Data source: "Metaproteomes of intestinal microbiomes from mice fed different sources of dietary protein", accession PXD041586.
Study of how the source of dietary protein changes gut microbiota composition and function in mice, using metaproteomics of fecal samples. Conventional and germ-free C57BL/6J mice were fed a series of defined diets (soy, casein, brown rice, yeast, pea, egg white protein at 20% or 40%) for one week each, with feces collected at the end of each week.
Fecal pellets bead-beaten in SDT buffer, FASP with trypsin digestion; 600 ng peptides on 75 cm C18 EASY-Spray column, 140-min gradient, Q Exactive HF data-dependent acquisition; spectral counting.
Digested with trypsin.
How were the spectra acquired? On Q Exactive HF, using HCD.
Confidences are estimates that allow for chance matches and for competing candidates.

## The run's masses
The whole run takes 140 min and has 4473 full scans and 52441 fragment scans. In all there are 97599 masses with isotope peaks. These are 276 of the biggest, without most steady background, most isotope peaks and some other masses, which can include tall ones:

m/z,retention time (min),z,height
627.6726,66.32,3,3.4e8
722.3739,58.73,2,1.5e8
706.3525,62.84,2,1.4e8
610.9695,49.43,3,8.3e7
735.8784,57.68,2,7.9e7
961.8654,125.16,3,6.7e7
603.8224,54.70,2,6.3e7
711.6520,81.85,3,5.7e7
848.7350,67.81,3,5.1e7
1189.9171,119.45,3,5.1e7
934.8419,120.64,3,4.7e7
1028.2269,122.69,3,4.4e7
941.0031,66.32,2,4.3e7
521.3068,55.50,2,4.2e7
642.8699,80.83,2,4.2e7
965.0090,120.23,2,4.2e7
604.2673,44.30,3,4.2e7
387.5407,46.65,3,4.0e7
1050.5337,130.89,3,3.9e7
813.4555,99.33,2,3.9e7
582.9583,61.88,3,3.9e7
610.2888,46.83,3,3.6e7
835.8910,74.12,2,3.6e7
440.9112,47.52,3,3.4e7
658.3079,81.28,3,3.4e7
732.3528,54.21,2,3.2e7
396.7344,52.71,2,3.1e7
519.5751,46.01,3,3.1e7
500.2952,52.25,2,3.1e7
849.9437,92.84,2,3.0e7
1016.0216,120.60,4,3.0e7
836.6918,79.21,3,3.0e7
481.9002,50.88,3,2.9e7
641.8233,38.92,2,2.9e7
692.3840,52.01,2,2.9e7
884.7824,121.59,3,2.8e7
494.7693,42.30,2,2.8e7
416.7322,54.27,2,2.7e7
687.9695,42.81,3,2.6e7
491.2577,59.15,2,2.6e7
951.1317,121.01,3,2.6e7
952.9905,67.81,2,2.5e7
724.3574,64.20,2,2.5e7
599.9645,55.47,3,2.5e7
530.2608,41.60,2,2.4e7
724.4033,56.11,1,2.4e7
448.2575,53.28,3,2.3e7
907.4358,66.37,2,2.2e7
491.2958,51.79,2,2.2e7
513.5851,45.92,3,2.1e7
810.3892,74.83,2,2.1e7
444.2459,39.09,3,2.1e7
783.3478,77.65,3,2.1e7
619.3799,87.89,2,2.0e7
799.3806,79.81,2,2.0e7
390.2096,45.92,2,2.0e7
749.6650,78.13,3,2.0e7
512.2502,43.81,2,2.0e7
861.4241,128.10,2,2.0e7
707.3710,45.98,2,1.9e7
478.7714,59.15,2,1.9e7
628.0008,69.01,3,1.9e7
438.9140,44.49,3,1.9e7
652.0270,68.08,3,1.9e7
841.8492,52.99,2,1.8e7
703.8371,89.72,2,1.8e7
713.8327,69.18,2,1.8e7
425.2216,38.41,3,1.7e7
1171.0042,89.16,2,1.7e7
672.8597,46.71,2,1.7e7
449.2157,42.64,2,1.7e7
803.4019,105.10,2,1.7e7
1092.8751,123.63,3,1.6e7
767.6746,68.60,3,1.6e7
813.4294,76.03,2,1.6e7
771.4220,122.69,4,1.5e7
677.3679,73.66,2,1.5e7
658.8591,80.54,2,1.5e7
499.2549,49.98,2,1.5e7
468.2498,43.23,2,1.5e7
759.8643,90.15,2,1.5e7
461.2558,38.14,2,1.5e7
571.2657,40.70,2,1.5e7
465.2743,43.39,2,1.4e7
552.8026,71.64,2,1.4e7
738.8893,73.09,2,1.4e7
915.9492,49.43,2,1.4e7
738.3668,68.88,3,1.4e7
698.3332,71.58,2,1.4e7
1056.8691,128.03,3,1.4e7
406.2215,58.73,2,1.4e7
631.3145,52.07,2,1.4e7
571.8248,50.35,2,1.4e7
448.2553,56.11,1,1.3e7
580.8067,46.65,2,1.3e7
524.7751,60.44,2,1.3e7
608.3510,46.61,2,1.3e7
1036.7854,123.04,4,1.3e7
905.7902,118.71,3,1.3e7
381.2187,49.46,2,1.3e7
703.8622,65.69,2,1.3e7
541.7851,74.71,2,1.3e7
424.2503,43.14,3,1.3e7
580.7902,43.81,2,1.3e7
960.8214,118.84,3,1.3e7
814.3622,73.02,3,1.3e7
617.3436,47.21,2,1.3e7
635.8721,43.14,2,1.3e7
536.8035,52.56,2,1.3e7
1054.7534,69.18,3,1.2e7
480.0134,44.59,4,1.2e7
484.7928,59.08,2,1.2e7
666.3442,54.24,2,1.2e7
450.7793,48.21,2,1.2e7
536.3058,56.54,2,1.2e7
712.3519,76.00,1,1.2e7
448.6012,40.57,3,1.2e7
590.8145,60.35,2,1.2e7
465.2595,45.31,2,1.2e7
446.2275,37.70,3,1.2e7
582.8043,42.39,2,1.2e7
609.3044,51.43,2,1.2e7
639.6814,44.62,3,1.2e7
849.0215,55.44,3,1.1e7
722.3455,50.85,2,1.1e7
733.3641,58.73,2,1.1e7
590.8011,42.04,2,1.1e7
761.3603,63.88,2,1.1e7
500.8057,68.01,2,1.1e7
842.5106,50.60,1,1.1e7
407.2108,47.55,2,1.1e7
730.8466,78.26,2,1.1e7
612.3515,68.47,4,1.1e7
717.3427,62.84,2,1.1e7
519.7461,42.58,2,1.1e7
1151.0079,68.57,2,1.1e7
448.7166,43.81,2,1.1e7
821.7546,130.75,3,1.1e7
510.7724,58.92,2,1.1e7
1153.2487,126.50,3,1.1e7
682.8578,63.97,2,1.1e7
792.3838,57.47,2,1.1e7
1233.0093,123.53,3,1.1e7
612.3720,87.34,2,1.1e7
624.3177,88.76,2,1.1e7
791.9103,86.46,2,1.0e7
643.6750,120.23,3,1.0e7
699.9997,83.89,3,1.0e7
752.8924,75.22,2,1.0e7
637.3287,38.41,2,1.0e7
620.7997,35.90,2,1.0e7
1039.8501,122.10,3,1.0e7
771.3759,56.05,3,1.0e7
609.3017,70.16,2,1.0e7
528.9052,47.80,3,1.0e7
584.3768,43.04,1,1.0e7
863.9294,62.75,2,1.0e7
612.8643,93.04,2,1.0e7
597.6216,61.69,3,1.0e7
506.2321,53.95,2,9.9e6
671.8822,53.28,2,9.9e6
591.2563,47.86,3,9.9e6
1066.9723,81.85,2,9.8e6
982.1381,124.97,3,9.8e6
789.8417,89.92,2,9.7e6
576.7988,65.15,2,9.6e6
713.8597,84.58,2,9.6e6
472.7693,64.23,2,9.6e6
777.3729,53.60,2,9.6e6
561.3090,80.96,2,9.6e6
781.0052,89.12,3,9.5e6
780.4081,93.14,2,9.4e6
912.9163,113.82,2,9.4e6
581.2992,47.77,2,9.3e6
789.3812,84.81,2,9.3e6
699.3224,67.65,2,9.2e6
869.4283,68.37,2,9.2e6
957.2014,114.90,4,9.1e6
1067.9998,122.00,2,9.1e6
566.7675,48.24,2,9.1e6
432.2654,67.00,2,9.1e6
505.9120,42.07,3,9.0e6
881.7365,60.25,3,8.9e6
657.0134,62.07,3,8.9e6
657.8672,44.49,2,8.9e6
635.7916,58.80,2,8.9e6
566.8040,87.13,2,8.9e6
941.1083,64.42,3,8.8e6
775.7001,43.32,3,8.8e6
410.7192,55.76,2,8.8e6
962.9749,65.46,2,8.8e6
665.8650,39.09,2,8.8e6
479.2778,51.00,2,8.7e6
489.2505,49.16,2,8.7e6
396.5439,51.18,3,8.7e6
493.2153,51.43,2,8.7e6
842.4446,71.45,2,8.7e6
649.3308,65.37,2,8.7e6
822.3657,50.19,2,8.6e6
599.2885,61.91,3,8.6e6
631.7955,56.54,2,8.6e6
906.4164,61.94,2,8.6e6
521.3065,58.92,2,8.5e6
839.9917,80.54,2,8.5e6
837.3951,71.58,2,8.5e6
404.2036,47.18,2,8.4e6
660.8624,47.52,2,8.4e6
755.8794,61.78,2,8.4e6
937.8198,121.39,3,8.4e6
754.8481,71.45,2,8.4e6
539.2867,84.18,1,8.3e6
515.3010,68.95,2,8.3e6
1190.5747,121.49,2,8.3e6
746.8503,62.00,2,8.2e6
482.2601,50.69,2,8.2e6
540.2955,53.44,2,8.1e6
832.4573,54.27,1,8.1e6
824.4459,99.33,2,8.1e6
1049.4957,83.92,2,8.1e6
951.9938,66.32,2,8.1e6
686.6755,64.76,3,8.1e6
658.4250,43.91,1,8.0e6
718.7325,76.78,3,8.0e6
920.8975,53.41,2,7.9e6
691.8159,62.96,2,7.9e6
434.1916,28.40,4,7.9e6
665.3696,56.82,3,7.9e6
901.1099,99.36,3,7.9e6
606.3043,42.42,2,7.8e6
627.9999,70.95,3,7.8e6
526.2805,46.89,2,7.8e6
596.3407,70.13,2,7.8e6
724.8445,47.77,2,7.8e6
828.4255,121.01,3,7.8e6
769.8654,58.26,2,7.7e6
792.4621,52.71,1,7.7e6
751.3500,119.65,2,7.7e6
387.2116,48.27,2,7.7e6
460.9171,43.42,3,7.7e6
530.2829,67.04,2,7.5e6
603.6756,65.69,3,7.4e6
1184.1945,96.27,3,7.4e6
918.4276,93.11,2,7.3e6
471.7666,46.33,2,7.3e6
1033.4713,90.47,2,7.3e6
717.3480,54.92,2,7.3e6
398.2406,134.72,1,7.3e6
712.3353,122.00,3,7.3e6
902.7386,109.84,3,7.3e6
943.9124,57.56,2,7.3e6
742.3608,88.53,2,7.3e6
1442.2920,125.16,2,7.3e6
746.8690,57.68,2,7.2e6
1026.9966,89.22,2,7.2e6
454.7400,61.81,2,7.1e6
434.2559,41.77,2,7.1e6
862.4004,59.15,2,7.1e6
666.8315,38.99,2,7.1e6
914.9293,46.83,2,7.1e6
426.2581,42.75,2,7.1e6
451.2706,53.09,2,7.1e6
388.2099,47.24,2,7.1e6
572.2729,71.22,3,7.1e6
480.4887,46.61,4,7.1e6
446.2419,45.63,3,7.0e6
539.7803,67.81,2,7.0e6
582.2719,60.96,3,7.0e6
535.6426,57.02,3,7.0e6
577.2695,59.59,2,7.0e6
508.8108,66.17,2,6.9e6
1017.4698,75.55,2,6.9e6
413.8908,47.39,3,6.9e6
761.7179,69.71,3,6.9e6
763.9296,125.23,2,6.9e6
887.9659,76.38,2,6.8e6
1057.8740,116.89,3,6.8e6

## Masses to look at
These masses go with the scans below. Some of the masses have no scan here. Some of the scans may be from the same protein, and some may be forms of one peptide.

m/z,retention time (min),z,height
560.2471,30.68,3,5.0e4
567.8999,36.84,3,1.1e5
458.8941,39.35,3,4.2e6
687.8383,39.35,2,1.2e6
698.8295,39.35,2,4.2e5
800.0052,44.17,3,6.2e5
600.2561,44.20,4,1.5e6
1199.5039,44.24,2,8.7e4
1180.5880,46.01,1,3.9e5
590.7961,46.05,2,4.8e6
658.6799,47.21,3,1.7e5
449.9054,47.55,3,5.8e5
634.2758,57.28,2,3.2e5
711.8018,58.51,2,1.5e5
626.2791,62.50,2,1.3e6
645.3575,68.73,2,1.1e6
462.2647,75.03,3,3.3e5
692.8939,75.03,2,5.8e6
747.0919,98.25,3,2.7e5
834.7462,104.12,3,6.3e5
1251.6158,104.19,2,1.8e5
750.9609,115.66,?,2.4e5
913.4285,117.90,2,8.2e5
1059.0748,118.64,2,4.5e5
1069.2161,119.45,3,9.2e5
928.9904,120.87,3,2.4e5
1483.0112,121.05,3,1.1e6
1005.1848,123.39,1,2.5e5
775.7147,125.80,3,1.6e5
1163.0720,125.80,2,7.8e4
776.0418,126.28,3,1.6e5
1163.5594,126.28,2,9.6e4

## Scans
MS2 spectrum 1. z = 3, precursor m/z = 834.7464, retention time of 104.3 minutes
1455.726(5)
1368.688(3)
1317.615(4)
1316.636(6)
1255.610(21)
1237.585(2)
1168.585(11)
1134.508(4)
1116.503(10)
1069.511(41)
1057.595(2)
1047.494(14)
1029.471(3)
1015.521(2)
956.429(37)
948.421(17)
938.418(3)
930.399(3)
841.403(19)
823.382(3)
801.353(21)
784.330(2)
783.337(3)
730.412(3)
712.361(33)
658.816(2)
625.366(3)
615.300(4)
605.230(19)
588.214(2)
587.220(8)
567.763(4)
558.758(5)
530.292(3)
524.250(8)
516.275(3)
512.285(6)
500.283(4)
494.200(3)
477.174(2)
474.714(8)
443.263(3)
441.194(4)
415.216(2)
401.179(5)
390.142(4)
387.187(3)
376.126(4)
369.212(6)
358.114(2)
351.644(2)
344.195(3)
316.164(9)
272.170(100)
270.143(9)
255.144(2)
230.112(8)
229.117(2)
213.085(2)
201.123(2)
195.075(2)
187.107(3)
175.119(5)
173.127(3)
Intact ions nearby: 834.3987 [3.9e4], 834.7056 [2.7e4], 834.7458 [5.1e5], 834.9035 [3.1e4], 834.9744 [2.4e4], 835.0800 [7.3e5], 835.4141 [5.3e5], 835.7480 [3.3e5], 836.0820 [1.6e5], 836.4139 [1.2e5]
Peak annotations:
y2: 272.17
y9: 1069.51
y8: 956.43
y6: 712.36
y11: 1255.61
b7: 801.35
y7: 841.40
b5: 605.23
b8: 948.42
b9: 1047.49
y10: 1168.59
b10-H2O: 1116.50
b5-H2O: 587.22
b2: 230.11
b12-H2O: 1316.64
y1: 175.12
y13: 1455.73
internal QC[Carbamidomethyl]S: 376.13
b10: 1134.51
internal PDLD: 441.19
b3: 390.14
y4: 500.28
b12-NH3: 1317.62
internal PVFV: 443.26
internal PVF: 344.20
internal SI-CO: 173.13
b7-H2O: 783.34
b9-H2O: 1029.47
y7-H2O: 823.38
y8-H2O: 938.42
internal VS: 187.11
y12: 1368.69
internal PVFVS: 530.29
y2-NH3: 255.14
internal QC[Carbamidomethyl]S-H2O: 358.11
internal SI: 201.12
b2-NH3: 213.09
b7-NH3: 784.33
b4: 477.17
internal ID: 229.12
internal SVID: 415.22
Sequence: TQC[Carbamidomethyl]SQPVFVSISVIDEPDLDPR, probability 99%
From: Cadherin-related family member 2 (Cdhr2, E9Q7P9, Mus musculus)

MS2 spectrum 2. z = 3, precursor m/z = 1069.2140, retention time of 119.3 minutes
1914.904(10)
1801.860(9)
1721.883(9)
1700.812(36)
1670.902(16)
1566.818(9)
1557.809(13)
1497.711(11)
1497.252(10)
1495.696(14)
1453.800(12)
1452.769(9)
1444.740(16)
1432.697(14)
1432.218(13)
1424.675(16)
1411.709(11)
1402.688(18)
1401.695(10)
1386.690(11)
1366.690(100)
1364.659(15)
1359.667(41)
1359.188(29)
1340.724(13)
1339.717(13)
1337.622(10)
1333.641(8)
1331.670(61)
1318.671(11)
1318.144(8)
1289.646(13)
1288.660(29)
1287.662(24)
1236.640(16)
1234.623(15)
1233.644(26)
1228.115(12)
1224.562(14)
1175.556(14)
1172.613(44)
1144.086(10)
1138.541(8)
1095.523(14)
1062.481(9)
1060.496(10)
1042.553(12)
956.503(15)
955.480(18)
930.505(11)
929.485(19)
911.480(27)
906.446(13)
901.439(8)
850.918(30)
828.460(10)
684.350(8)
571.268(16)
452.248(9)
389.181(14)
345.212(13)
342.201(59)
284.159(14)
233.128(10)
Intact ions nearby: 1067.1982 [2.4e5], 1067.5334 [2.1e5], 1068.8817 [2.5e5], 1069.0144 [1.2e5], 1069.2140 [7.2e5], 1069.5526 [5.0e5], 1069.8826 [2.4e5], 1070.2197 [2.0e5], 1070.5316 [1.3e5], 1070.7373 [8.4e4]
Peak annotations:
y25²⁺: 1366.69
y12: 1331.67
b3: 342.20
y22²⁺: 1172.61
y23²⁺: 1236.64
y13: 1444.74
y15: 1670.90
y11: 1234.62
internal PYQ: 389.18
y26²⁺: 1432.22
y14: 1557.81
y19-NH3²⁺: 1042.55
y23-NH3²⁺: 1228.12
y21²⁺: 1144.09
Sequence: VLEMPYQGGELSMVILLPKDIEDESTGLK as its M+1 isotope, probability 80% or VLEMPYQ[Deamidated]GGELSMVILLPKDIEDESTGLK, probability 5%
From: Leukocyte elastase inhibitor A (Serpinb1a, Q9D154, Mus musculus)

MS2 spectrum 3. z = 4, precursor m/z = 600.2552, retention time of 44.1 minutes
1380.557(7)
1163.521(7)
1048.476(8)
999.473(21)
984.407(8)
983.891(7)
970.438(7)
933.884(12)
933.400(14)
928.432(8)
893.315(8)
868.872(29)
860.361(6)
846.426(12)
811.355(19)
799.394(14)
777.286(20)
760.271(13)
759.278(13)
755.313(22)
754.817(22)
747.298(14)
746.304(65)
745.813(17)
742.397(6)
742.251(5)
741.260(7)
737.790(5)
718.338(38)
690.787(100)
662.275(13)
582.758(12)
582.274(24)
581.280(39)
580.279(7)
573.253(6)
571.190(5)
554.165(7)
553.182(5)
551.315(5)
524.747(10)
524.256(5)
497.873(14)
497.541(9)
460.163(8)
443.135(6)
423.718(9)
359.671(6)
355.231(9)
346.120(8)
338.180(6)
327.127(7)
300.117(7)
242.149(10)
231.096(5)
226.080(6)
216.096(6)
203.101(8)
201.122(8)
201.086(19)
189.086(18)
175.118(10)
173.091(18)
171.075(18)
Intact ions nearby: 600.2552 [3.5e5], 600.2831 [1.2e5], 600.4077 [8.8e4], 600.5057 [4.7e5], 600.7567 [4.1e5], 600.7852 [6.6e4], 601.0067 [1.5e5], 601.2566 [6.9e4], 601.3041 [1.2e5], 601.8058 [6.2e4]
Peak annotations:
y11²⁺: 690.79
y12-NH3²⁺: 746.30
y4: 581.28
y5: 718.34
y14²⁺: 868.87
y12²⁺+i: 755.31
y12²⁺: 754.82
b7: 777.29
y13²⁺: 811.36
b2: 189.09
b2-H2O: 171.08
y12-H2O²⁺: 745.81
y15²⁺: 933.40
y10²⁺: 662.28
b7-H2O: 759.28
b7-NH3: 760.27
y6: 846.43
y8²⁺: 524.75
internal IQ: 242.15
y1: 175.12
y6²⁺: 423.72
y8: 1048.48
internal TED: 346.12
internal NTED: 460.16
internal TE-CO: 203.10
b3-H2O: 300.12
y11: 1380.56
y9: 1163.52
internal NT: 216.10
y5²⁺: 359.67
y9-H2O²⁺: 573.25
y14-NH3²⁺: 860.36
y2: 338.18
internal TE: 231.10
y3: 524.26
Sequence: STENTEDIQGC[Carbamidomethyl]DSDKHGWYR, probability 99%
From: Glycoprotein 2 (GP2, F1N726, Bos taurus)

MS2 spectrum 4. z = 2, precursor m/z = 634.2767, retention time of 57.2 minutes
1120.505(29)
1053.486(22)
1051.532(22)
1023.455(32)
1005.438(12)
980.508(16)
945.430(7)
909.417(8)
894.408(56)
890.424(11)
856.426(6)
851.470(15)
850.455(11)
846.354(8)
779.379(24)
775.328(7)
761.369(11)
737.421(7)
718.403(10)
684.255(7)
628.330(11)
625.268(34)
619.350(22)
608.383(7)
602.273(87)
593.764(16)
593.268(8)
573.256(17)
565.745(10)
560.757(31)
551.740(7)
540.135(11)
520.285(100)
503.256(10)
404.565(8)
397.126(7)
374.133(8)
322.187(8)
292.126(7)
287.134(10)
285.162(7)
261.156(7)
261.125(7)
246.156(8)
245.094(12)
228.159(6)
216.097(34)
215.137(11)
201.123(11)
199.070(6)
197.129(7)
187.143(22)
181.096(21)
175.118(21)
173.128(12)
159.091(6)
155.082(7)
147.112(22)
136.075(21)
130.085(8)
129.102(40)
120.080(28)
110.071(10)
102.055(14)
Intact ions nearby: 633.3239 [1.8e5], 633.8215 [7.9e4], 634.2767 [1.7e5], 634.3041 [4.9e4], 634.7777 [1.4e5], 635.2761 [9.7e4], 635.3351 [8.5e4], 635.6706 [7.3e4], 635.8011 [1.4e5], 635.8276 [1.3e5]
Peak annotations:
y4: 520.29
precursor-CH4SO²⁺: 602.27
y7: 894.41
precursor-H2O²⁺: 625.27
y8: 1023.46
y9²⁺: 560.76
y9: 1120.51
immonium F: 120.08
y6: 779.38
y5: 619.35
b2-CH4SO: 181.10
y1: 175.12
immonium E: 102.06
y8-H2O: 1005.44
b2: 245.09
y6-H2O: 761.37
y4-NH3: 503.26
y2: 322.19
b3: 374.13
internal VP: 197.13
Sequence: M[Oxidation]PEDC[Carbamidomethyl]VPTFR, probability 99%
From: Glycoprotein 2 (GP2, F1N726, Bos taurus)

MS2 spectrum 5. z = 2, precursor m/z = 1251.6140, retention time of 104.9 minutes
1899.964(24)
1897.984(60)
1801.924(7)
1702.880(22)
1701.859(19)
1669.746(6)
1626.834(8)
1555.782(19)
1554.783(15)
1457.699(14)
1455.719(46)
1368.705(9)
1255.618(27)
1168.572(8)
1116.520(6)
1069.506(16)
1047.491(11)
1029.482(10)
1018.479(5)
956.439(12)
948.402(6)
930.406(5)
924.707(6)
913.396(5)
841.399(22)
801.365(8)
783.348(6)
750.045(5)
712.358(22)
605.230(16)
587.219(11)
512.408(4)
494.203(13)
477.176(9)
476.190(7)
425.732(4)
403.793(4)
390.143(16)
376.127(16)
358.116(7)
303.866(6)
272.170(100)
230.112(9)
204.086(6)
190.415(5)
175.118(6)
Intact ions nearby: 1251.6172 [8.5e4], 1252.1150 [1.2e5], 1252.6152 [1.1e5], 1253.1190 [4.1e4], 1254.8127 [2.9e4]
Same neutral mass as scan 1, in a different charge state. Shared peaks include that scan's y6, y7, y8, y9, y10, y11, y12 and y13.
Peak annotations:
y2: 272.17
y17: 1897.98
y13: 1455.72
y11: 1255.62
y7: 841.40
y6: 712.36
y15: 1701.86
y14+i: 1555.78
y9: 1069.51
internal QC[Carbamidomethyl]S: 376.13
b3: 390.14
b5: 605.23
y14: 1554.78
y8: 956.44
b5-H2O: 587.22
b9: 1047.49
b9-H2O: 1029.48
b2: 230.11
y12: 1368.71
b4: 477.18
b7: 801.37
y10: 1168.57
internal QC[Carbamidomethyl]S-H2O: 358.12
y1: 175.12
b8: 948.40
b10-H2O: 1116.52
b7-H2O: 783.35
b8-H2O: 930.41
Sequence: TQC[Carbamidomethyl]SQPVFVSISVIDEPDLDPR, probability 99%
From: Cadherin-related family member 2 (Cdhr2, E9Q7P9, Mus musculus)

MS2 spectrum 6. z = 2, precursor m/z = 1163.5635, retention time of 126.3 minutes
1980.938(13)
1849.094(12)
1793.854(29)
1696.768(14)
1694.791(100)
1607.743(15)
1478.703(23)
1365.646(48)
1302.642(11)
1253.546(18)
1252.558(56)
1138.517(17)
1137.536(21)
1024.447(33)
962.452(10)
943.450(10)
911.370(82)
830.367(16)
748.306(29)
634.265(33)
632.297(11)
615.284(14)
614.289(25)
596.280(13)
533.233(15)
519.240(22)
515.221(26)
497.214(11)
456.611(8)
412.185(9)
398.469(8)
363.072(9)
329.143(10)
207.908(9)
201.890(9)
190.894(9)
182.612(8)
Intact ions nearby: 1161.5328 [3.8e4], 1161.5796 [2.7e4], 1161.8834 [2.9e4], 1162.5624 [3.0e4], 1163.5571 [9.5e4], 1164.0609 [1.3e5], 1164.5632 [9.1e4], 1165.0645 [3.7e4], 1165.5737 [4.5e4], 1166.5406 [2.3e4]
Peak annotations:
y15: 1694.79
y8: 911.37
y11: 1252.56
y12: 1365.65
y9: 1024.45
y6: 634.27
y7: 748.31
y16: 1793.85
b5-H2O: 515.22
b6-H2O: 614.29
y13: 1478.70
y5: 519.24
y10: 1137.54
b8-H2O: 830.37
y14: 1607.74
b5: 533.23
b6: 632.30
b12: 1302.64
b9-H2O: 943.45
b4-H2O: 329.14
Sequence: SGTTWVSEILDLIYNN[Deamidated]GDAEK, probability 98%
From: Sulfotransferase 1 family member D1 (Sult1d1, Q3UZZ6, Mus musculus)

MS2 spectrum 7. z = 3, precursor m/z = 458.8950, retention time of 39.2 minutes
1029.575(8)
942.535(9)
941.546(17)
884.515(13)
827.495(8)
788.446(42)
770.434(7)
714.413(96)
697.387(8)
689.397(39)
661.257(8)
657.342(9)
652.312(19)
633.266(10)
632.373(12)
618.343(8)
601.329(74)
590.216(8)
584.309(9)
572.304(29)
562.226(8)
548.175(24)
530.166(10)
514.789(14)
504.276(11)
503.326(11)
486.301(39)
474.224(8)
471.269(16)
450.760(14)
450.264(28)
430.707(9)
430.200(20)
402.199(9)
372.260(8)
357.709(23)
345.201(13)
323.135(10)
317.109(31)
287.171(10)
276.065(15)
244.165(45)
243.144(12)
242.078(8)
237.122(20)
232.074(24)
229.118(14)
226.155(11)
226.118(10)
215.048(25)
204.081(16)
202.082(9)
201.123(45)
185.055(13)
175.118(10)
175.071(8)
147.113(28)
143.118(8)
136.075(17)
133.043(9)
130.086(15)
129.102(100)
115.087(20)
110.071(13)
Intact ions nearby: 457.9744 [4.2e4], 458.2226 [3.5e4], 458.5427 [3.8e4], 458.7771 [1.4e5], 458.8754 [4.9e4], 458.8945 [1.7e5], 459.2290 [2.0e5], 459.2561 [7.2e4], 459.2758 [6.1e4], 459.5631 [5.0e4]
Peak annotations:
y1-H2O: 129.10
y6: 714.41
y5: 601.33
internal LD-CO: 201.12
y2: 244.17
y4: 486.30
internal DSGG: 317.11
y11²⁺: 572.30
y1: 147.11
b6: 548.18
b2: 232.07
y6²⁺: 357.71
y12²⁺: 652.31
y9: 941.55
y9²⁺: 471.27
a2: 204.08
y1-NH3: 130.09
internal C[Carbamidomethyl]D: 276.07
y10²⁺: 514.79
internal LD: 229.12
y8: 884.52
internal NK: 243.14
y2-H2O: 226.16
b6-H2O: 530.17
a7: 633.27
y5-NH3: 584.31
internal SGG: 202.08
immonium C(cam): 133.04
y6-NH3: 697.39
y7: 827.50
y3: 372.26
b7: 661.26
Sequence: AC[Carbamidomethyl]DSGGILDNKPK, probability 99%
From: Cadherin-related family member 2 (Cdhr2, E9Q7P9, Mus musculus)

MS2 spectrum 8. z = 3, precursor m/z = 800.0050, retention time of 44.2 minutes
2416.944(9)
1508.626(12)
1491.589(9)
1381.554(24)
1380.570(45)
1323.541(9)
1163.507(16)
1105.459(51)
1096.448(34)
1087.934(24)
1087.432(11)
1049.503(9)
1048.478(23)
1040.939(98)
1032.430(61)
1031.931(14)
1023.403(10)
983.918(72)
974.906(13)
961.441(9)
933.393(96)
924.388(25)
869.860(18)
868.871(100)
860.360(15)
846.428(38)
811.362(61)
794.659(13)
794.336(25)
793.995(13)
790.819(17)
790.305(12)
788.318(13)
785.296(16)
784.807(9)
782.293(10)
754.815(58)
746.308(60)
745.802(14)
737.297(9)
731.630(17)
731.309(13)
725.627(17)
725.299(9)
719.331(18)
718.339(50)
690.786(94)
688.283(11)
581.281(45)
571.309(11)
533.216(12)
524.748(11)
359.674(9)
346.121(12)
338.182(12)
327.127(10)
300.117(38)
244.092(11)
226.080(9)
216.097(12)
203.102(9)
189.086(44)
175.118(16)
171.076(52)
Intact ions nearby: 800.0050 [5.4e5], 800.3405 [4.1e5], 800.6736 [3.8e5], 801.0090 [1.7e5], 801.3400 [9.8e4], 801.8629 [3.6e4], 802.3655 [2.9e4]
The same neutral mass as scan 3, in a different charge state and at about the same time. Recurring here: that scan's y8²⁺, y9, y11, y11²⁺, y12²⁺, y13²⁺, y14²⁺ and y15²⁺.
Peak annotations:
y14²⁺: 868.87
y17²⁺: 1040.94
y15²⁺: 933.39
y11²⁺: 690.79
y16²⁺: 983.92
y17-NH3²⁺: 1032.43
y13²⁺: 811.36
y12-NH3²⁺: 746.31
y12²⁺: 754.82
b2-H2O: 171.08
y18²⁺: 1105.46
y5: 718.34
y11: 1380.57
y4: 581.28
b2: 189.09
b3-H2O: 300.12
y6: 846.43
y18-H2O²⁺: 1096.45
y15-H2O²⁺: 924.39
precursor-H2O³⁺+i: 794.34
y8: 1048.48
y1: 175.12
y9: 1163.51
y14-NH3²⁺: 860.36
y17-H2O²⁺: 1031.93
y12-H2O²⁺: 745.80
precursor-H2O³⁺: 794.00
y16-H2O²⁺: 974.91
y12: 1508.63
internal NT: 216.10
internal TED: 346.12
b5: 533.22
y2: 338.18
internal EN: 244.09
y8²⁺: 524.75
internal EN-H2O: 226.08
y10: 1323.54
y5²⁺: 359.67
y12-NH3: 1491.59
Sequence: STENTEDIQGC[Carbamidomethyl]DSDKHGWYR, probability 99%
From: Glycoprotein 2 (GP2, F1N726, Bos taurus)

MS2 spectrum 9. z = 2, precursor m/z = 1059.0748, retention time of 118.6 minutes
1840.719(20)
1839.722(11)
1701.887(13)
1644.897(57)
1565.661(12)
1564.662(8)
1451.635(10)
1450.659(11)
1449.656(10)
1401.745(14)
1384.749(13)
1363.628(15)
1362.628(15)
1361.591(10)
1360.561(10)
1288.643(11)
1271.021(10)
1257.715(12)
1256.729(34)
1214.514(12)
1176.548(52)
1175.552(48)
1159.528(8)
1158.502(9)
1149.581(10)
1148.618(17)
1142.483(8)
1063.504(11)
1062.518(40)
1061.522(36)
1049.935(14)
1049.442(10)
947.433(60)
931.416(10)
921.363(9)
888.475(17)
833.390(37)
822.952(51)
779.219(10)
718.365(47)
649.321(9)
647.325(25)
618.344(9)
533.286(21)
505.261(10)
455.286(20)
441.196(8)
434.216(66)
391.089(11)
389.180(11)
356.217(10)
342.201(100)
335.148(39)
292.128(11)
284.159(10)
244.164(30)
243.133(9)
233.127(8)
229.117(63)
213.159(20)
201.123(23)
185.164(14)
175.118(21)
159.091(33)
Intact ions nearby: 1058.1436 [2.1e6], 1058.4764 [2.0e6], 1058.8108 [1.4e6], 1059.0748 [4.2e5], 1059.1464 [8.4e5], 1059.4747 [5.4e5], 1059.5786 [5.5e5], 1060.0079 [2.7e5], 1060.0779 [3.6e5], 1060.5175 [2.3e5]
Peak annotations:
b3: 342.20
y15: 1644.90
y15²⁺: 822.95
y12: 1256.73
y2: 244.16
b2: 213.16
y16²⁺: 888.48
a2: 185.16
internal PYQ: 389.18
Sequence: VLEMPYQGGELSMVILLPK, probability 90%
From: Leukocyte elastase inhibitor A (Serpinb1a, Q9D154, Mus musculus)
Probably mixed in: VEILYQGSWGTVC[Carbamidomethyl]DDSWDTKDANVVC[Carbamidomethyl]R (3+), giving y1 175.12, b2 229.12, y2 335.15, y3 434.22, b4 455.29, y4 533.29, b5 618.34, y5 647.33, y6 718.37, y7 833.39, y11 1363.63, y12 1450.66

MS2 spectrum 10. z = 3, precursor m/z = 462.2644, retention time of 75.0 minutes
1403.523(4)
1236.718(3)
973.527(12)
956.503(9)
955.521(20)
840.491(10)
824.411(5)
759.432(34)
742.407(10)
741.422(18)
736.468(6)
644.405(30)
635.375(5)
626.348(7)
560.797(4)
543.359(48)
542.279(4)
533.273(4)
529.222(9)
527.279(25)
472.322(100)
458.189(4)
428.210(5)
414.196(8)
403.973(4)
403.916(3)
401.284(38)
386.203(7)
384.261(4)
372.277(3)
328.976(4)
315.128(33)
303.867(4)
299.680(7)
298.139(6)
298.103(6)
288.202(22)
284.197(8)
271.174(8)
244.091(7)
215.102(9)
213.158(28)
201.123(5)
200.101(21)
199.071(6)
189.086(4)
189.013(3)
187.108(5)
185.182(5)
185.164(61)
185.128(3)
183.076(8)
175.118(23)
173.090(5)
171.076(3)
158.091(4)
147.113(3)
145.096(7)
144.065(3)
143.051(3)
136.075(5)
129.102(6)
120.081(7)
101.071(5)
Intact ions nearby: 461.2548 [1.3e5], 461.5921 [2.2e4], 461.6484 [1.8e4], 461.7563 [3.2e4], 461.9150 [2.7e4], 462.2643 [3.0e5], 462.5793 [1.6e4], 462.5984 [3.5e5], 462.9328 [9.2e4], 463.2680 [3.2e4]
Peak annotations:
y4: 472.32
a2: 185.16
y5: 543.36
y3: 401.28
y7: 759.43
internal AQD: 315.13
y6: 644.41
b2: 213.16
b5: 527.28
y1: 175.12
y2: 288.20
internal AQ: 200.10
y9-H2O: 955.52
y7-H2O: 741.42
y9: 973.53
y7-NH3: 742.41
y8-H2O: 840.49
internal DV: 215.10
y9-NH3: 956.50
y2-NH3: 271.17
b3: 284.20
internal AQDV: 414.20
internal TA-CO: 145.10
internal QD: 244.09
b6: 626.35
internal IAQD: 428.21
b8-H2O: 824.41
internal TA: 173.09
internal DV-CO: 187.11
immonium Q: 101.07
internal QDVD: 458.19
y3-NH3: 384.26
y1-NH3: 158.09
internal IA: 185.13
Sequence: VIAQDVDTAALLR, probability 99%
From: Cadherin-related family member 2 (Cdhr2, E9Q7P9, Mus musculus)

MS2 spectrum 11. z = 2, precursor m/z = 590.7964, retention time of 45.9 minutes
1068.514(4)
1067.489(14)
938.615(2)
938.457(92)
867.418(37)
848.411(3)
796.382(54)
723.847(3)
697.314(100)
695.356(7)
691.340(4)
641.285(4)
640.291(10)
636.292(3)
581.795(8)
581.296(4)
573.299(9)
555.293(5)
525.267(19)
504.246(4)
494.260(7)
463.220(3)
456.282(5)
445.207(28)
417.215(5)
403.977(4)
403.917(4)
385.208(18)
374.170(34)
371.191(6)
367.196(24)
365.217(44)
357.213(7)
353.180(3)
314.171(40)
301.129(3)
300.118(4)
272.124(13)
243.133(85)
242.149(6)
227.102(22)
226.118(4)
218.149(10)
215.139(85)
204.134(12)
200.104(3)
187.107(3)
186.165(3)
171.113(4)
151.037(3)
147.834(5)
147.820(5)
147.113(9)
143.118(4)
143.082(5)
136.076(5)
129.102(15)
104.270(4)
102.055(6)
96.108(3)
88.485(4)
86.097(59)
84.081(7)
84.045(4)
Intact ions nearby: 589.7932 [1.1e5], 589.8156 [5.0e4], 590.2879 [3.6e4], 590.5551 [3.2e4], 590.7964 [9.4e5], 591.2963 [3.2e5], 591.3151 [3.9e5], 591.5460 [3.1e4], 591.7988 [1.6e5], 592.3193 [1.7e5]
Peak annotations:
y9: 938.46
b2: 243.13
a2: 215.14
immonium L/I: 86.10
b3: 314.17
y8: 867.42
y1-H2O: 129.10
y10: 1067.49
y2: 218.15
y1: 147.11
precursor-H2O²⁺: 581.80
immonium K-NH3: 84.08
b4: 371.19
immonium E: 102.06
immonium E-H2O: 84.05
b4-H2O: 353.18
Sequence: LEAGDTKPEAK, carrying a sodium ion in place of a proton (+21.982 Da) at an undetermined site, probability 90%
From: NADH dehydrogenase [ubiquinone] iron-sulfur protein 3, mitochondrial (NDUFS3, P23709, Bos taurus)

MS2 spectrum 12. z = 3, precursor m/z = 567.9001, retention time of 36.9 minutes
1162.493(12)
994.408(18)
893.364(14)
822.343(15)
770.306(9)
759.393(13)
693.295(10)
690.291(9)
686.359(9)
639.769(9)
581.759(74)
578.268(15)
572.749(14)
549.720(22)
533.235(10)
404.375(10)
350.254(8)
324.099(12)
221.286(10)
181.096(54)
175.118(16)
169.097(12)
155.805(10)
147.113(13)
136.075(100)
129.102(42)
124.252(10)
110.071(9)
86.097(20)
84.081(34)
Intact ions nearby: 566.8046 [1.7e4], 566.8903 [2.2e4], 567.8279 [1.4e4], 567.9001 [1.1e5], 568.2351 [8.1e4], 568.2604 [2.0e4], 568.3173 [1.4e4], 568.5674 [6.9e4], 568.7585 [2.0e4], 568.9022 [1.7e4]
Peak annotations:
immonium Y: 136.08
y10²⁺: 581.76
immonium K-NH3: 84.08
y8: 994.41
y1: 175.12
y6: 822.34
y4: 578.27
y10-H2O²⁺: 572.75
y7: 893.36
y10: 1162.49
b2: 324.10
internal PA: 169.10
y5: 693.30
y9²⁺: 533.24
Sequence: YC[Carbamidomethyl]TDPATAEDKC[Carbamidomethyl]DR, probability 99%
From: Glycoprotein 2 (GP2, F1N726, Bos taurus)

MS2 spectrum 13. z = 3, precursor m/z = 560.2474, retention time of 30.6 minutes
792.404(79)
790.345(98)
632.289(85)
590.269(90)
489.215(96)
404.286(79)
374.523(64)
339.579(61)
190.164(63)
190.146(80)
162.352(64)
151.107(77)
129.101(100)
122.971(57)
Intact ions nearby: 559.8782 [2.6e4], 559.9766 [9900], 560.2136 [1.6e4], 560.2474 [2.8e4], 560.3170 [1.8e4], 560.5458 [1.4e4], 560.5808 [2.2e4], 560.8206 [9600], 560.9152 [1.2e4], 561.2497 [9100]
Peak annotations:
y7: 790.35
y4: 489.22
y5: 590.27
b5: 632.29
Sequence: REVC[Carbamidomethyl]SEQAETGPC[Carbamidomethyl]R, probability 90%
From: Amyloid-beta precursor protein (App, P12023, Mus musculus)

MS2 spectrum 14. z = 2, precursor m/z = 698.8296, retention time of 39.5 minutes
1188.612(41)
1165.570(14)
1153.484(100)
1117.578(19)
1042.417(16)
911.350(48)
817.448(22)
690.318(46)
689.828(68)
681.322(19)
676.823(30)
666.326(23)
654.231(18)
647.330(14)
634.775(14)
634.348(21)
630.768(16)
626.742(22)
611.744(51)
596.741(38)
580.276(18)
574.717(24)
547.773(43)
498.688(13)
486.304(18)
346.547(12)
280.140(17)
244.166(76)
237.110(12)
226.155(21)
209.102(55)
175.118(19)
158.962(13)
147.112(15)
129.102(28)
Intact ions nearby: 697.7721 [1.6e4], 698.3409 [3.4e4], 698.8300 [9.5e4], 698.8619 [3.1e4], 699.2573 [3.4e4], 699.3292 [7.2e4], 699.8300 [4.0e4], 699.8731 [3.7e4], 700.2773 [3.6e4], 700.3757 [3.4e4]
Peak annotations:
b11: 1153.48
y2: 244.17
precursor-H2O²⁺: 689.83
b9: 911.35
precursor-NH3²⁺: 690.32
y1-H2O: 129.10
y2-H2O: 226.16
y4: 486.30
y1: 147.11
y11: 1165.57
Sequence: AC[Carbamidomethyl]DSGGILDNKPK plus a sodium ion in place of a proton (+21.982 Da), site not determined, probability 40%
From: Cadherin-related family member 2 (Cdhr2, E9Q7P9, Mus musculus), if the peptide is right

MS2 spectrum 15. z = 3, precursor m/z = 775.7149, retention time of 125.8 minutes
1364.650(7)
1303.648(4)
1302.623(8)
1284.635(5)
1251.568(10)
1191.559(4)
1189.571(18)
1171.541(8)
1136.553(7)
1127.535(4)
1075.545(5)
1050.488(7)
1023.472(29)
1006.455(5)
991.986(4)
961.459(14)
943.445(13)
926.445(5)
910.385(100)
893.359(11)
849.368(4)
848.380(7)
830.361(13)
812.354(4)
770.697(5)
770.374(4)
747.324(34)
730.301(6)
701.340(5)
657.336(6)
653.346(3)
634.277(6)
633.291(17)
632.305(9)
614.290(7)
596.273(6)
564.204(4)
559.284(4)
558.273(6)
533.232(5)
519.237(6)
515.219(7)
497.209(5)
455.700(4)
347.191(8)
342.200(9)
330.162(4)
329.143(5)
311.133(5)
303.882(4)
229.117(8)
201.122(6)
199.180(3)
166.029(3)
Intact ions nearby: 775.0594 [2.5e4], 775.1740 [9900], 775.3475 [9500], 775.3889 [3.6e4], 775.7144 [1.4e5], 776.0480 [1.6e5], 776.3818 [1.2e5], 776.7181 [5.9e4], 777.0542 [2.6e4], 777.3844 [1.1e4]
Against scan 6, the neutral mass is about 0.99 Da lighter. Recurring here: scan 6's b5, b6 and y5. Moved by the same mass: that scan's y7 to 747.32, y8 to 910.39, y9 to 1023.47, y10 to 1136.55, y11 to 1251.57.
Peak annotations:
y8: 910.39
y7: 747.32
y9: 1023.47
b11: 1189.57
y6: 633.29
b9: 961.46
b8-H2O: 830.36
b9-H2O: 943.45
y8-NH3: 893.36
y11: 1251.57
b6: 632.31
internal ILD: 342.20
y3: 347.19
internal LD: 229.12
b11-H2O: 1171.54
b6-H2O: 614.29
b8: 848.38
y12: 1364.65
y10: 1136.55
b5-H2O: 515.22
y5: 519.24
y7-NH3: 730.30
internal LD-CO: 201.12
b12-H2O: 1284.64
y9-NH3: 1006.46
b4-H2O: 329.14
b5: 533.23
y3-NH3: 330.16
y8²⁺: 455.70
Sequence: SGTTWVSEILDLIYNNGDAEK, probability 99%
From: Sulfotransferase 1 family member D1 (Sult1d1, Q3UZZ6, Mus musculus)

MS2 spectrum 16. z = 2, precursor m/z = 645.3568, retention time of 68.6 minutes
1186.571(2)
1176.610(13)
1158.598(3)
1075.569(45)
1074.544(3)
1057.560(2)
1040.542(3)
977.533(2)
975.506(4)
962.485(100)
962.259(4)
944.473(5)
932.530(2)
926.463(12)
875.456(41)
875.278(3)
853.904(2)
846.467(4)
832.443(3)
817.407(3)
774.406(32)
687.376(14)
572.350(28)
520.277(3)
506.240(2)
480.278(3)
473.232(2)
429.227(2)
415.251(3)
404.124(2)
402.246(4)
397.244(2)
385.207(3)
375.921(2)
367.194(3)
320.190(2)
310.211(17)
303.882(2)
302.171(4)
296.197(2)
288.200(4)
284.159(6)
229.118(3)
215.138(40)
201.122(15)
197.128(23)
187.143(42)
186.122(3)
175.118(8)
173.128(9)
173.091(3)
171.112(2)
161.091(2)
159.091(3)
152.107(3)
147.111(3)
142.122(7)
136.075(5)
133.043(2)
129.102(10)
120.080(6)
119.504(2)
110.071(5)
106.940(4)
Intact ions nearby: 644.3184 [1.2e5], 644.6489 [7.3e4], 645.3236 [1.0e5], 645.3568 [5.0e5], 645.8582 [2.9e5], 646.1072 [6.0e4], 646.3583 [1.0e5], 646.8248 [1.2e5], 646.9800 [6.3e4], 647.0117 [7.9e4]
Peak annotations:
y9: 962.49
y10: 1075.57
a2: 187.14
y8: 875.46
b2: 215.14
y7: 774.41
y5: 572.35
b2-H2O: 197.13
b3-H2O: 310.21
internal IS: 201.12
y6: 687.38
y11: 1176.61
internal IS-CO: 173.13
y1: 175.12
internal TIS-H2O: 284.16
y9-H2O: 944.47
y3: 402.25
y2: 288.20
internal TIS: 302.17
y11-H2O: 1158.60
b4: 415.25
y9-NH3²⁺: 473.23
y10-H2O: 1057.56
y8-H2O²⁺: 429.23
b4-H2O: 397.24
internal GL: 171.11
Sequence: ITISTSDGLNIR, probability 99%
From: Cadherin-related family member 2 (Cdhr2, E9Q7P9, Mus musculus)

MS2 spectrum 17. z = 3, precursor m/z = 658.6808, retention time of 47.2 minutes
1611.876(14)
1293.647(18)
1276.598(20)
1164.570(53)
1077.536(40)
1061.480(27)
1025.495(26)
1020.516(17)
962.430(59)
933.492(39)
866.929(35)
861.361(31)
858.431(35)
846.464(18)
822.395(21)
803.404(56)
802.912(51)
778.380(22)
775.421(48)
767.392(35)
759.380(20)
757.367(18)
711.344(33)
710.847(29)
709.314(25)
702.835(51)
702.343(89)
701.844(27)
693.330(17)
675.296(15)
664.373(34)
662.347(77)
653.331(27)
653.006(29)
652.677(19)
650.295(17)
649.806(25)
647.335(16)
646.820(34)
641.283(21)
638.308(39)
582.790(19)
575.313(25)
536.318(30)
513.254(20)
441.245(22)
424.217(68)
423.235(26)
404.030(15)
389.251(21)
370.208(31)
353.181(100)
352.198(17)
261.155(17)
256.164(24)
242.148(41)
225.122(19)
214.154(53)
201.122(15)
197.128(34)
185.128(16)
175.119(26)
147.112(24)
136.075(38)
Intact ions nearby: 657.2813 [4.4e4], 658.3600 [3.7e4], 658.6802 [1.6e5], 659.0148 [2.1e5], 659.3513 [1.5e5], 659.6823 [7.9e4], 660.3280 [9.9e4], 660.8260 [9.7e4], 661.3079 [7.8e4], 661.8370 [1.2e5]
Peak annotations:
b3-NH3: 353.18
y14-NH3²⁺: 702.34
y6: 662.35
b4-NH3: 424.22
a2: 214.15
y12: 1164.57
y16²⁺: 802.91
y7: 775.42
b2: 242.15
y11: 1077.54
y13-NH3²⁺: 638.31
y9: 933.49
y17-NH3²⁺: 858.43
y17²⁺: 866.93
y15²⁺: 767.39
y13²⁺: 646.82
b6-H2O: 664.37
y14²⁺+i: 711.34
b3: 370.21
b5-H2O: 536.32
y14²⁺: 710.85
precursor-NH3³⁺: 653.01
y14-H2O²⁺: 701.84
b4-H2O: 423.24
y5: 575.31
y1: 147.11
b4: 441.25
y3: 389.25
y12²⁺: 582.79
precursor-H2O³⁺: 652.68
b2-NH3: 225.12
y8: 846.46
y2: 261.16
y10: 1020.52
b3-H2O: 352.20
internal AL: 185.13
internal LS: 201.12
Sequence: QLQALQQSGSSALSADKNK, probability 99%
From: Angiotensin-converting enzyme 2 (Ace2, Q8R0I0, Mus musculus)

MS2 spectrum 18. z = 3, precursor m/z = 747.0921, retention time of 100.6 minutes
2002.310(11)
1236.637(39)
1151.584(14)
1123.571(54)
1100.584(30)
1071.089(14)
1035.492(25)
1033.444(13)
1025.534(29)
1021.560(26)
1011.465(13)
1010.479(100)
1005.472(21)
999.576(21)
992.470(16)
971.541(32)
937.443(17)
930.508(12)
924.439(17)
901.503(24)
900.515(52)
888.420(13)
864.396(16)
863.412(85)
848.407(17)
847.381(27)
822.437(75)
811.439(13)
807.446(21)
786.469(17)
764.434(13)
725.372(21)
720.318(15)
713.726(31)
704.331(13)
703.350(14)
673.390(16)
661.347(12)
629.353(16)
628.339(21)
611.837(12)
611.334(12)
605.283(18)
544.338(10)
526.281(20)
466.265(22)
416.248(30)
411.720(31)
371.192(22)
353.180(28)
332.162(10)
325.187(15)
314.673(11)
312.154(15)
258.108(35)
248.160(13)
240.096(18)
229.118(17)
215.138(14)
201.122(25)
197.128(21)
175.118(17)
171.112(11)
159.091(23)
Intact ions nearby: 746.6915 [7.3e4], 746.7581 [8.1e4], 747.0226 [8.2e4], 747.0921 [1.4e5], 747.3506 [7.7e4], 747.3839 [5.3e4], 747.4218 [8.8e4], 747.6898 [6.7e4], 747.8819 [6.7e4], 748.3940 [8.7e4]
Peak annotations: no assignments
Sequence: unidentified

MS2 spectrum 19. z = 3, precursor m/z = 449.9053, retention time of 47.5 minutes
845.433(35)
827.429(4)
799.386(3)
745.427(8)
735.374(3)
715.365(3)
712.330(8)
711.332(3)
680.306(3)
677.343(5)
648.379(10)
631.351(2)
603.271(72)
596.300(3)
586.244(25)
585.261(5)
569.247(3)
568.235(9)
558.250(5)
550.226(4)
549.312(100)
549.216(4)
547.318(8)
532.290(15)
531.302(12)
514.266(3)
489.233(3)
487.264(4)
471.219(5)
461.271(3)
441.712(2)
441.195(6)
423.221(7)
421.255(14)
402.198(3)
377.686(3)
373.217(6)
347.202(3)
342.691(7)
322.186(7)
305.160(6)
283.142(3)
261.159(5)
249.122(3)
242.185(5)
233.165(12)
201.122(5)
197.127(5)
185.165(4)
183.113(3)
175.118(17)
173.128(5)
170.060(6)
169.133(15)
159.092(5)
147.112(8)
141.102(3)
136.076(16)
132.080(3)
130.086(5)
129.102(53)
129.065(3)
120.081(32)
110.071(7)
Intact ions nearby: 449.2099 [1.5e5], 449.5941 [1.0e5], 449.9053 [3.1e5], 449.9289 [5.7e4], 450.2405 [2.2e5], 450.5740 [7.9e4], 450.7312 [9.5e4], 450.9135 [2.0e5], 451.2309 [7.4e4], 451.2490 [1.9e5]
Peak annotations:
y4: 549.31
b6: 603.27
immonium F: 120.08
b6-NH3: 586.24
y1: 175.12
y4-NH3: 532.29
internal PV-CO: 169.13
y3: 421.26
y4-H2O: 531.30
y5: 648.38
y6: 745.43
y2: 322.19
y2-NH3: 305.16
y6²⁺: 373.22
b6-H2O: 585.26
internal PV: 197.13
b5-H2O: 471.22
b3-H2O: 283.14
b5: 489.23
b8: 799.39
b4: 402.20
y5-NH3: 631.35
Sequence: KDGTSNPVQVFR, probability 99%
From: Cadherin-related family member 2 (Cdhr2, E9Q7P9, Mus musculus)

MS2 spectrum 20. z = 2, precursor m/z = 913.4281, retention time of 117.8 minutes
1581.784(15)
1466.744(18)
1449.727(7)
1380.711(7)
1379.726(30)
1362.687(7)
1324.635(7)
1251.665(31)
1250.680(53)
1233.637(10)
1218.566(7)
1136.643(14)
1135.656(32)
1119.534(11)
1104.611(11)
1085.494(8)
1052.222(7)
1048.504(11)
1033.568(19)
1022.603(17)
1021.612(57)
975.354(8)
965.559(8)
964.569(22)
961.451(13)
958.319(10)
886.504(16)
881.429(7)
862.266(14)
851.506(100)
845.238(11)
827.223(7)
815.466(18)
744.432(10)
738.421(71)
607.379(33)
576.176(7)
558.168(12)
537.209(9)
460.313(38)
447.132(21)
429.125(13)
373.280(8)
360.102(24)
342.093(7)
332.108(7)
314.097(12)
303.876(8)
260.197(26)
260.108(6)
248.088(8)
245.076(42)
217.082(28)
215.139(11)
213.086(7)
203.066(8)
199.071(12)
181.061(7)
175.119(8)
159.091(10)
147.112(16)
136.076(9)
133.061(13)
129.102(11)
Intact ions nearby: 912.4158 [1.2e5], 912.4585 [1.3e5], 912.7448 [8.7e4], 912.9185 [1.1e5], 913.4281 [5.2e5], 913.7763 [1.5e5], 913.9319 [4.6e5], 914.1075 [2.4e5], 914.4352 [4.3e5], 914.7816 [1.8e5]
Peak annotations:
y7: 851.51
y6: 738.42
y9: 1021.61
y11: 1250.68
b2: 245.08
y4: 460.31
y5: 607.38
y10: 1135.66
y12: 1379.73
a2: 217.08
y2: 260.20
b3: 360.10
b4: 447.13
y13: 1466.74
y1: 147.11
y14: 1581.78
b8: 862.27
b4-H2O: 429.13
b5-H2O: 558.17
y1-H2O: 129.10
b8-NH3: 845.24
b9-NH3: 958.32
y11-NH3: 1233.64
internal DS: 203.07
y3: 373.28
b9: 975.35
a3: 332.11
y12-NH3: 1362.69
b3-H2O: 342.09
b5: 576.18
y13-NH3: 1449.73
Sequence: DEDSEDNGIIMFSILK, probability 99%
From: Cadherin-related family member 2 (Cdhr2, E9Q7P9, Mus musculus)

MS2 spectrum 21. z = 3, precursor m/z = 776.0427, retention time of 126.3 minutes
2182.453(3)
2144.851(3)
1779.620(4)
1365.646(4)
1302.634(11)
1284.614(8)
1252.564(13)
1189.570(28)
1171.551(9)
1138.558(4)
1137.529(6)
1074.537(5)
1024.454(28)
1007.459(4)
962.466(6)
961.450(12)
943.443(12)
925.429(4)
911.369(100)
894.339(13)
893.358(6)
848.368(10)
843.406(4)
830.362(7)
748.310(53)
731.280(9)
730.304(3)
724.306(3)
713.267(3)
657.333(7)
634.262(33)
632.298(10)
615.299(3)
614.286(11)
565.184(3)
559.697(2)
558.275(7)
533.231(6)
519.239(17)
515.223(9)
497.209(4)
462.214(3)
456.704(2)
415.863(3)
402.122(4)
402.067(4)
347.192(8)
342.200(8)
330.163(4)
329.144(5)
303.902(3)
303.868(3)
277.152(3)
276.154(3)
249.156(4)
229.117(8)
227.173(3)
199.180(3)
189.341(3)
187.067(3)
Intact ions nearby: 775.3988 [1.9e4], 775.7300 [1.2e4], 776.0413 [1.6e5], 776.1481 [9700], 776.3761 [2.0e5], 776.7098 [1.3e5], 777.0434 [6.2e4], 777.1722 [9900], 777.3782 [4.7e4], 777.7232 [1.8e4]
The same neutral mass as scan 6, at another charge and at about the same time. Recurring here: scan 6's y5, y6, y7, y8, y9, y10, y11 and y12.
Peak annotations:
y8: 911.37
y7: 748.31
y6: 634.26
b11: 1189.57
y9: 1024.45
y5: 519.24
y8-NH3: 894.34
y11: 1252.56
b9: 961.45
b9-H2O: 943.44
b6-H2O: 614.29
b12: 1302.63
b6: 632.30
b8: 848.37
b5-H2O: 515.22
y7-NH3: 731.28
b11-H2O: 1171.55
internal LD: 229.12
y3: 347.19
b12-H2O: 1284.61
internal ILD: 342.20
b8-H2O: 830.36
b5: 533.23
y8-H2O: 893.36
y10: 1137.53
b4-H2O: 329.14
b10: 1074.54
y12: 1365.65
internal NN[Deamidated]GD: 402.12
y3-NH3: 330.16
internal IY-CO: 249.16
internal IL: 227.17
y7-H2O: 730.30
internal IY: 277.15
y4: 462.21
y2: 276.15
internal IL-CO: 199.18
Sequence: SGTTWVSEILDLIYNN[Deamidated]GDAEK, probability 99%
From: Sulfotransferase 1 family member D1 (Sult1d1, Q3UZZ6, Mus musculus)

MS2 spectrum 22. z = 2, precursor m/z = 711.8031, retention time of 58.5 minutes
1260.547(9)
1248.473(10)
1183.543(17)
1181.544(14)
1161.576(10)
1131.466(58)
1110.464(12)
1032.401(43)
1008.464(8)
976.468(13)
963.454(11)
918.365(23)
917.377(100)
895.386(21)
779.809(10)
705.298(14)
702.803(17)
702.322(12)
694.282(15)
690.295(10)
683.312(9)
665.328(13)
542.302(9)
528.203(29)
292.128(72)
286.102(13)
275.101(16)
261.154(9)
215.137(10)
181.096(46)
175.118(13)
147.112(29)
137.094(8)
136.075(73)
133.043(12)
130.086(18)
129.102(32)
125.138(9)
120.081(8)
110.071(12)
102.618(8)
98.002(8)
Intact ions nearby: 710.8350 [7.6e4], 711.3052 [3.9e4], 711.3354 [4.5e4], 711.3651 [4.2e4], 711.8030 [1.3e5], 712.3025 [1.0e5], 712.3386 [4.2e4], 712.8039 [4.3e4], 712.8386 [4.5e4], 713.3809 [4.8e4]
Peak annotations:
immonium Y: 136.08
b2: 292.13
y10: 1131.47
y9: 1032.40
y1-H2O: 129.10
y1: 147.11
b4: 528.20
y8: 895.39
y1-NH3: 130.09
b2-NH3: 275.10
immonium C(cam): 133.04
y6: 683.31
immonium F: 120.08
Sequence: YQVDPDAC[Carbamidomethyl]FSAK, carrying a sodium ion in place of a proton (+21.982 Da) at an undetermined site, probability 40%
From: Non-selective voltage-gated ion channel VDAC1 (Vdac1, Q60932, Mus musculus), if the peptide is right

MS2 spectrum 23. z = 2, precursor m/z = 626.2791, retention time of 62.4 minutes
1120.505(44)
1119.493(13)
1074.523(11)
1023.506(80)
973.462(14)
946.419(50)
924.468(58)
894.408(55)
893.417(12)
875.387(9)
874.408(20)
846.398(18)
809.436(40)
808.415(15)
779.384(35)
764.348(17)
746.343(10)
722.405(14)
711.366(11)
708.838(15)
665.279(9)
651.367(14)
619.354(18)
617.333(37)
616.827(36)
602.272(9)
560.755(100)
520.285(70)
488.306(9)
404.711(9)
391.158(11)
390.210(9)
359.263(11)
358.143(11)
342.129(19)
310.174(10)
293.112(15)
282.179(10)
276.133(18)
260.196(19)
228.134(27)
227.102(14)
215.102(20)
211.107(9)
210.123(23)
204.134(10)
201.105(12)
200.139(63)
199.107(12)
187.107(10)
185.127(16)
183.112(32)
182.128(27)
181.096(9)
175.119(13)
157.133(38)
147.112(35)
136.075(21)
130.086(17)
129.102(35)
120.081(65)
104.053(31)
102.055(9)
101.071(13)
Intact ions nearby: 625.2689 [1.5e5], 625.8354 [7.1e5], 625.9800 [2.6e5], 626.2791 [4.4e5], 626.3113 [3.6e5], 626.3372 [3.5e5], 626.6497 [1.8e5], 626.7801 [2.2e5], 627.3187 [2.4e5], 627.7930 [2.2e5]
Compared with scan 4, the neutral mass is about 16.00 Da lighter. Shared peaks include that scan's y1, y4, y5, y6, y7, y9 and y9²⁺. Moved by the same mass: that scan's b3 to 358.14.
Peak annotations:
y9²⁺: 560.76
y4: 520.29
immonium F: 120.08
y7: 894.41
y9: 1120.51
y6: 779.38
immonium M: 104.05
internal PED: 342.13
y5: 619.35
y1: 175.12
a2: 201.11
b3: 358.14
immonium E: 102.06
Sequence: MPEDC[Carbamidomethyl]VPTFR, probability 99%
From: Glycoprotein 2 (GP2, F1N726, Bos taurus)
Probably mixed in: QVVDSAYEVIK (2+), giving y1 147.11, b2 228.13, y2 260.20, y3 359.26, y4 488.31, y5 651.37, y6 722.41, y7 809.44, y8 924.47

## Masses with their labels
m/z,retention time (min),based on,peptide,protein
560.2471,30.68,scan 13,REVC[Carbamidomethyl]SEQAETGPC[Carbamidomethyl]R,App
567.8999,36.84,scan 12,YC[Carbamidomethyl]TDPATAEDKC[Carbamidomethyl]DR,GP2
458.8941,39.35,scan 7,AC[Carbamidomethyl]DSGGILDNKPK,Cdhr2
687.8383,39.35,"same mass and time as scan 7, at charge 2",AC[Carbamidomethyl]DSGGILDNKPK,Cdhr2
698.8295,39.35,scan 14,"AC[Carbamidomethyl]DSGGILDNKPK plus a sodium ion in place of a proton (+21.982 Da), site not determined (only a guess)","Cdhr2, if the peptide is right"
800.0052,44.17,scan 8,STENTEDIQGC[Carbamidomethyl]DSDKHGWYR,GP2
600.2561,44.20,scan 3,STENTEDIQGC[Carbamidomethyl]DSDKHGWYR,GP2
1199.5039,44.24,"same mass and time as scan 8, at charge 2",STENTEDIQGC[Carbamidomethyl]DSDKHGWYR,GP2
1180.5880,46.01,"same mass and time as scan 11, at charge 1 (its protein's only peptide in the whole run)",LEAGDTKPEAK with a sodium ion in place of a proton (+21.982 Da); the site is not settled,NDUFS3 (rests on one peptide)
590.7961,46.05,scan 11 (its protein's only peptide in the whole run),"LEAGDTKPEAK plus a sodium ion in place of a proton (+21.982 Da), site not determined",NDUFS3 (rests on one peptide)
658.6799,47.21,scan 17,QLQALQQSGSSALSADKNK,Ace2
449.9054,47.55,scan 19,KDGTSNPVQVFR,Cdhr2
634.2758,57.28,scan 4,M[Oxidation]PEDC[Carbamidomethyl]VPTFR,GP2
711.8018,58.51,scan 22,YQVDPDAC[Carbamidomethyl]FSAK + a sodium ion in place of a proton (+21.982 Da) (site open) (only a guess),"Vdac1, if the peptide is right"
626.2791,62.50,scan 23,MPEDC[Carbamidomethyl]VPTFR,GP2
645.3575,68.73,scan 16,ITISTSDGLNIR,Cdhr2
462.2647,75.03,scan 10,VIAQDVDTAALLR,Cdhr2
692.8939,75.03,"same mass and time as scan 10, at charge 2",VIAQDVDTAALLR,Cdhr2
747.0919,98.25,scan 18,unknown,-
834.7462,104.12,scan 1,TQC[Carbamidomethyl]SQPVFVSISVIDEPDLDPR,Cdhr2
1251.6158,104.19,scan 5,TQC[Carbamidomethyl]SQPVFVSISVIDEPDLDPR,Cdhr2
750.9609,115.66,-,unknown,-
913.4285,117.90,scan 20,DEDSEDNGIIMFSILK,Cdhr2
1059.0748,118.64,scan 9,VLEMPYQGGELSMVILLPK,Serpinb1a
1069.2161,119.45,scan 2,VLEMPYQGGELSMVILLPKDIEDESTGLK as its M+1 isotope (uncertain),Serpinb1a
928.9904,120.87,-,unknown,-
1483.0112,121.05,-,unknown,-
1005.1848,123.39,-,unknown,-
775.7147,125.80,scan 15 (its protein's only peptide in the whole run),SGTTWVSEILDLIYNNGDAEK,Sult1d1 (rests on one peptide)
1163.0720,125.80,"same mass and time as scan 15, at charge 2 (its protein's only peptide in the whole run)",SGTTWVSEILDLIYNNGDAEK,Sult1d1 (rests on one peptide)
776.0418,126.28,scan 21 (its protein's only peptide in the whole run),SGTTWVSEILDLIYNN[Deamidated]GDAEK,Sult1d1 (rests on one peptide)
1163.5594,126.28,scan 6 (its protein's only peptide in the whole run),SGTTWVSEILDLIYNN[Deamidated]GDAEK,Sult1d1 (rests on one peptide)

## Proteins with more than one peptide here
- Scans 1, 5, 7, 10, 16, 19 and 20: 6 peptides of Cadherin-related family member 2 (Cdhr2, E9Q7P9, Mus musculus). These scans cover residues 95-106, 206-240, 830-842, 954-969 and 975-986 of its 1308 residues. Scan 14 may belong here too.
- Scans 2 and 9: 2 peptides of Leukocyte elastase inhibitor A (Serpinb1a, Q9D154, Mus musculus). These scans cover residues 216-244 of its 379 residues.
- Scans 3, 4, 8, 12 and 23: 3 peptides of Glycoprotein 2 (GP2, F1N726, Bos taurus). These scans cover residues 73-92, 101-110 and 174-187 of its 534 residues.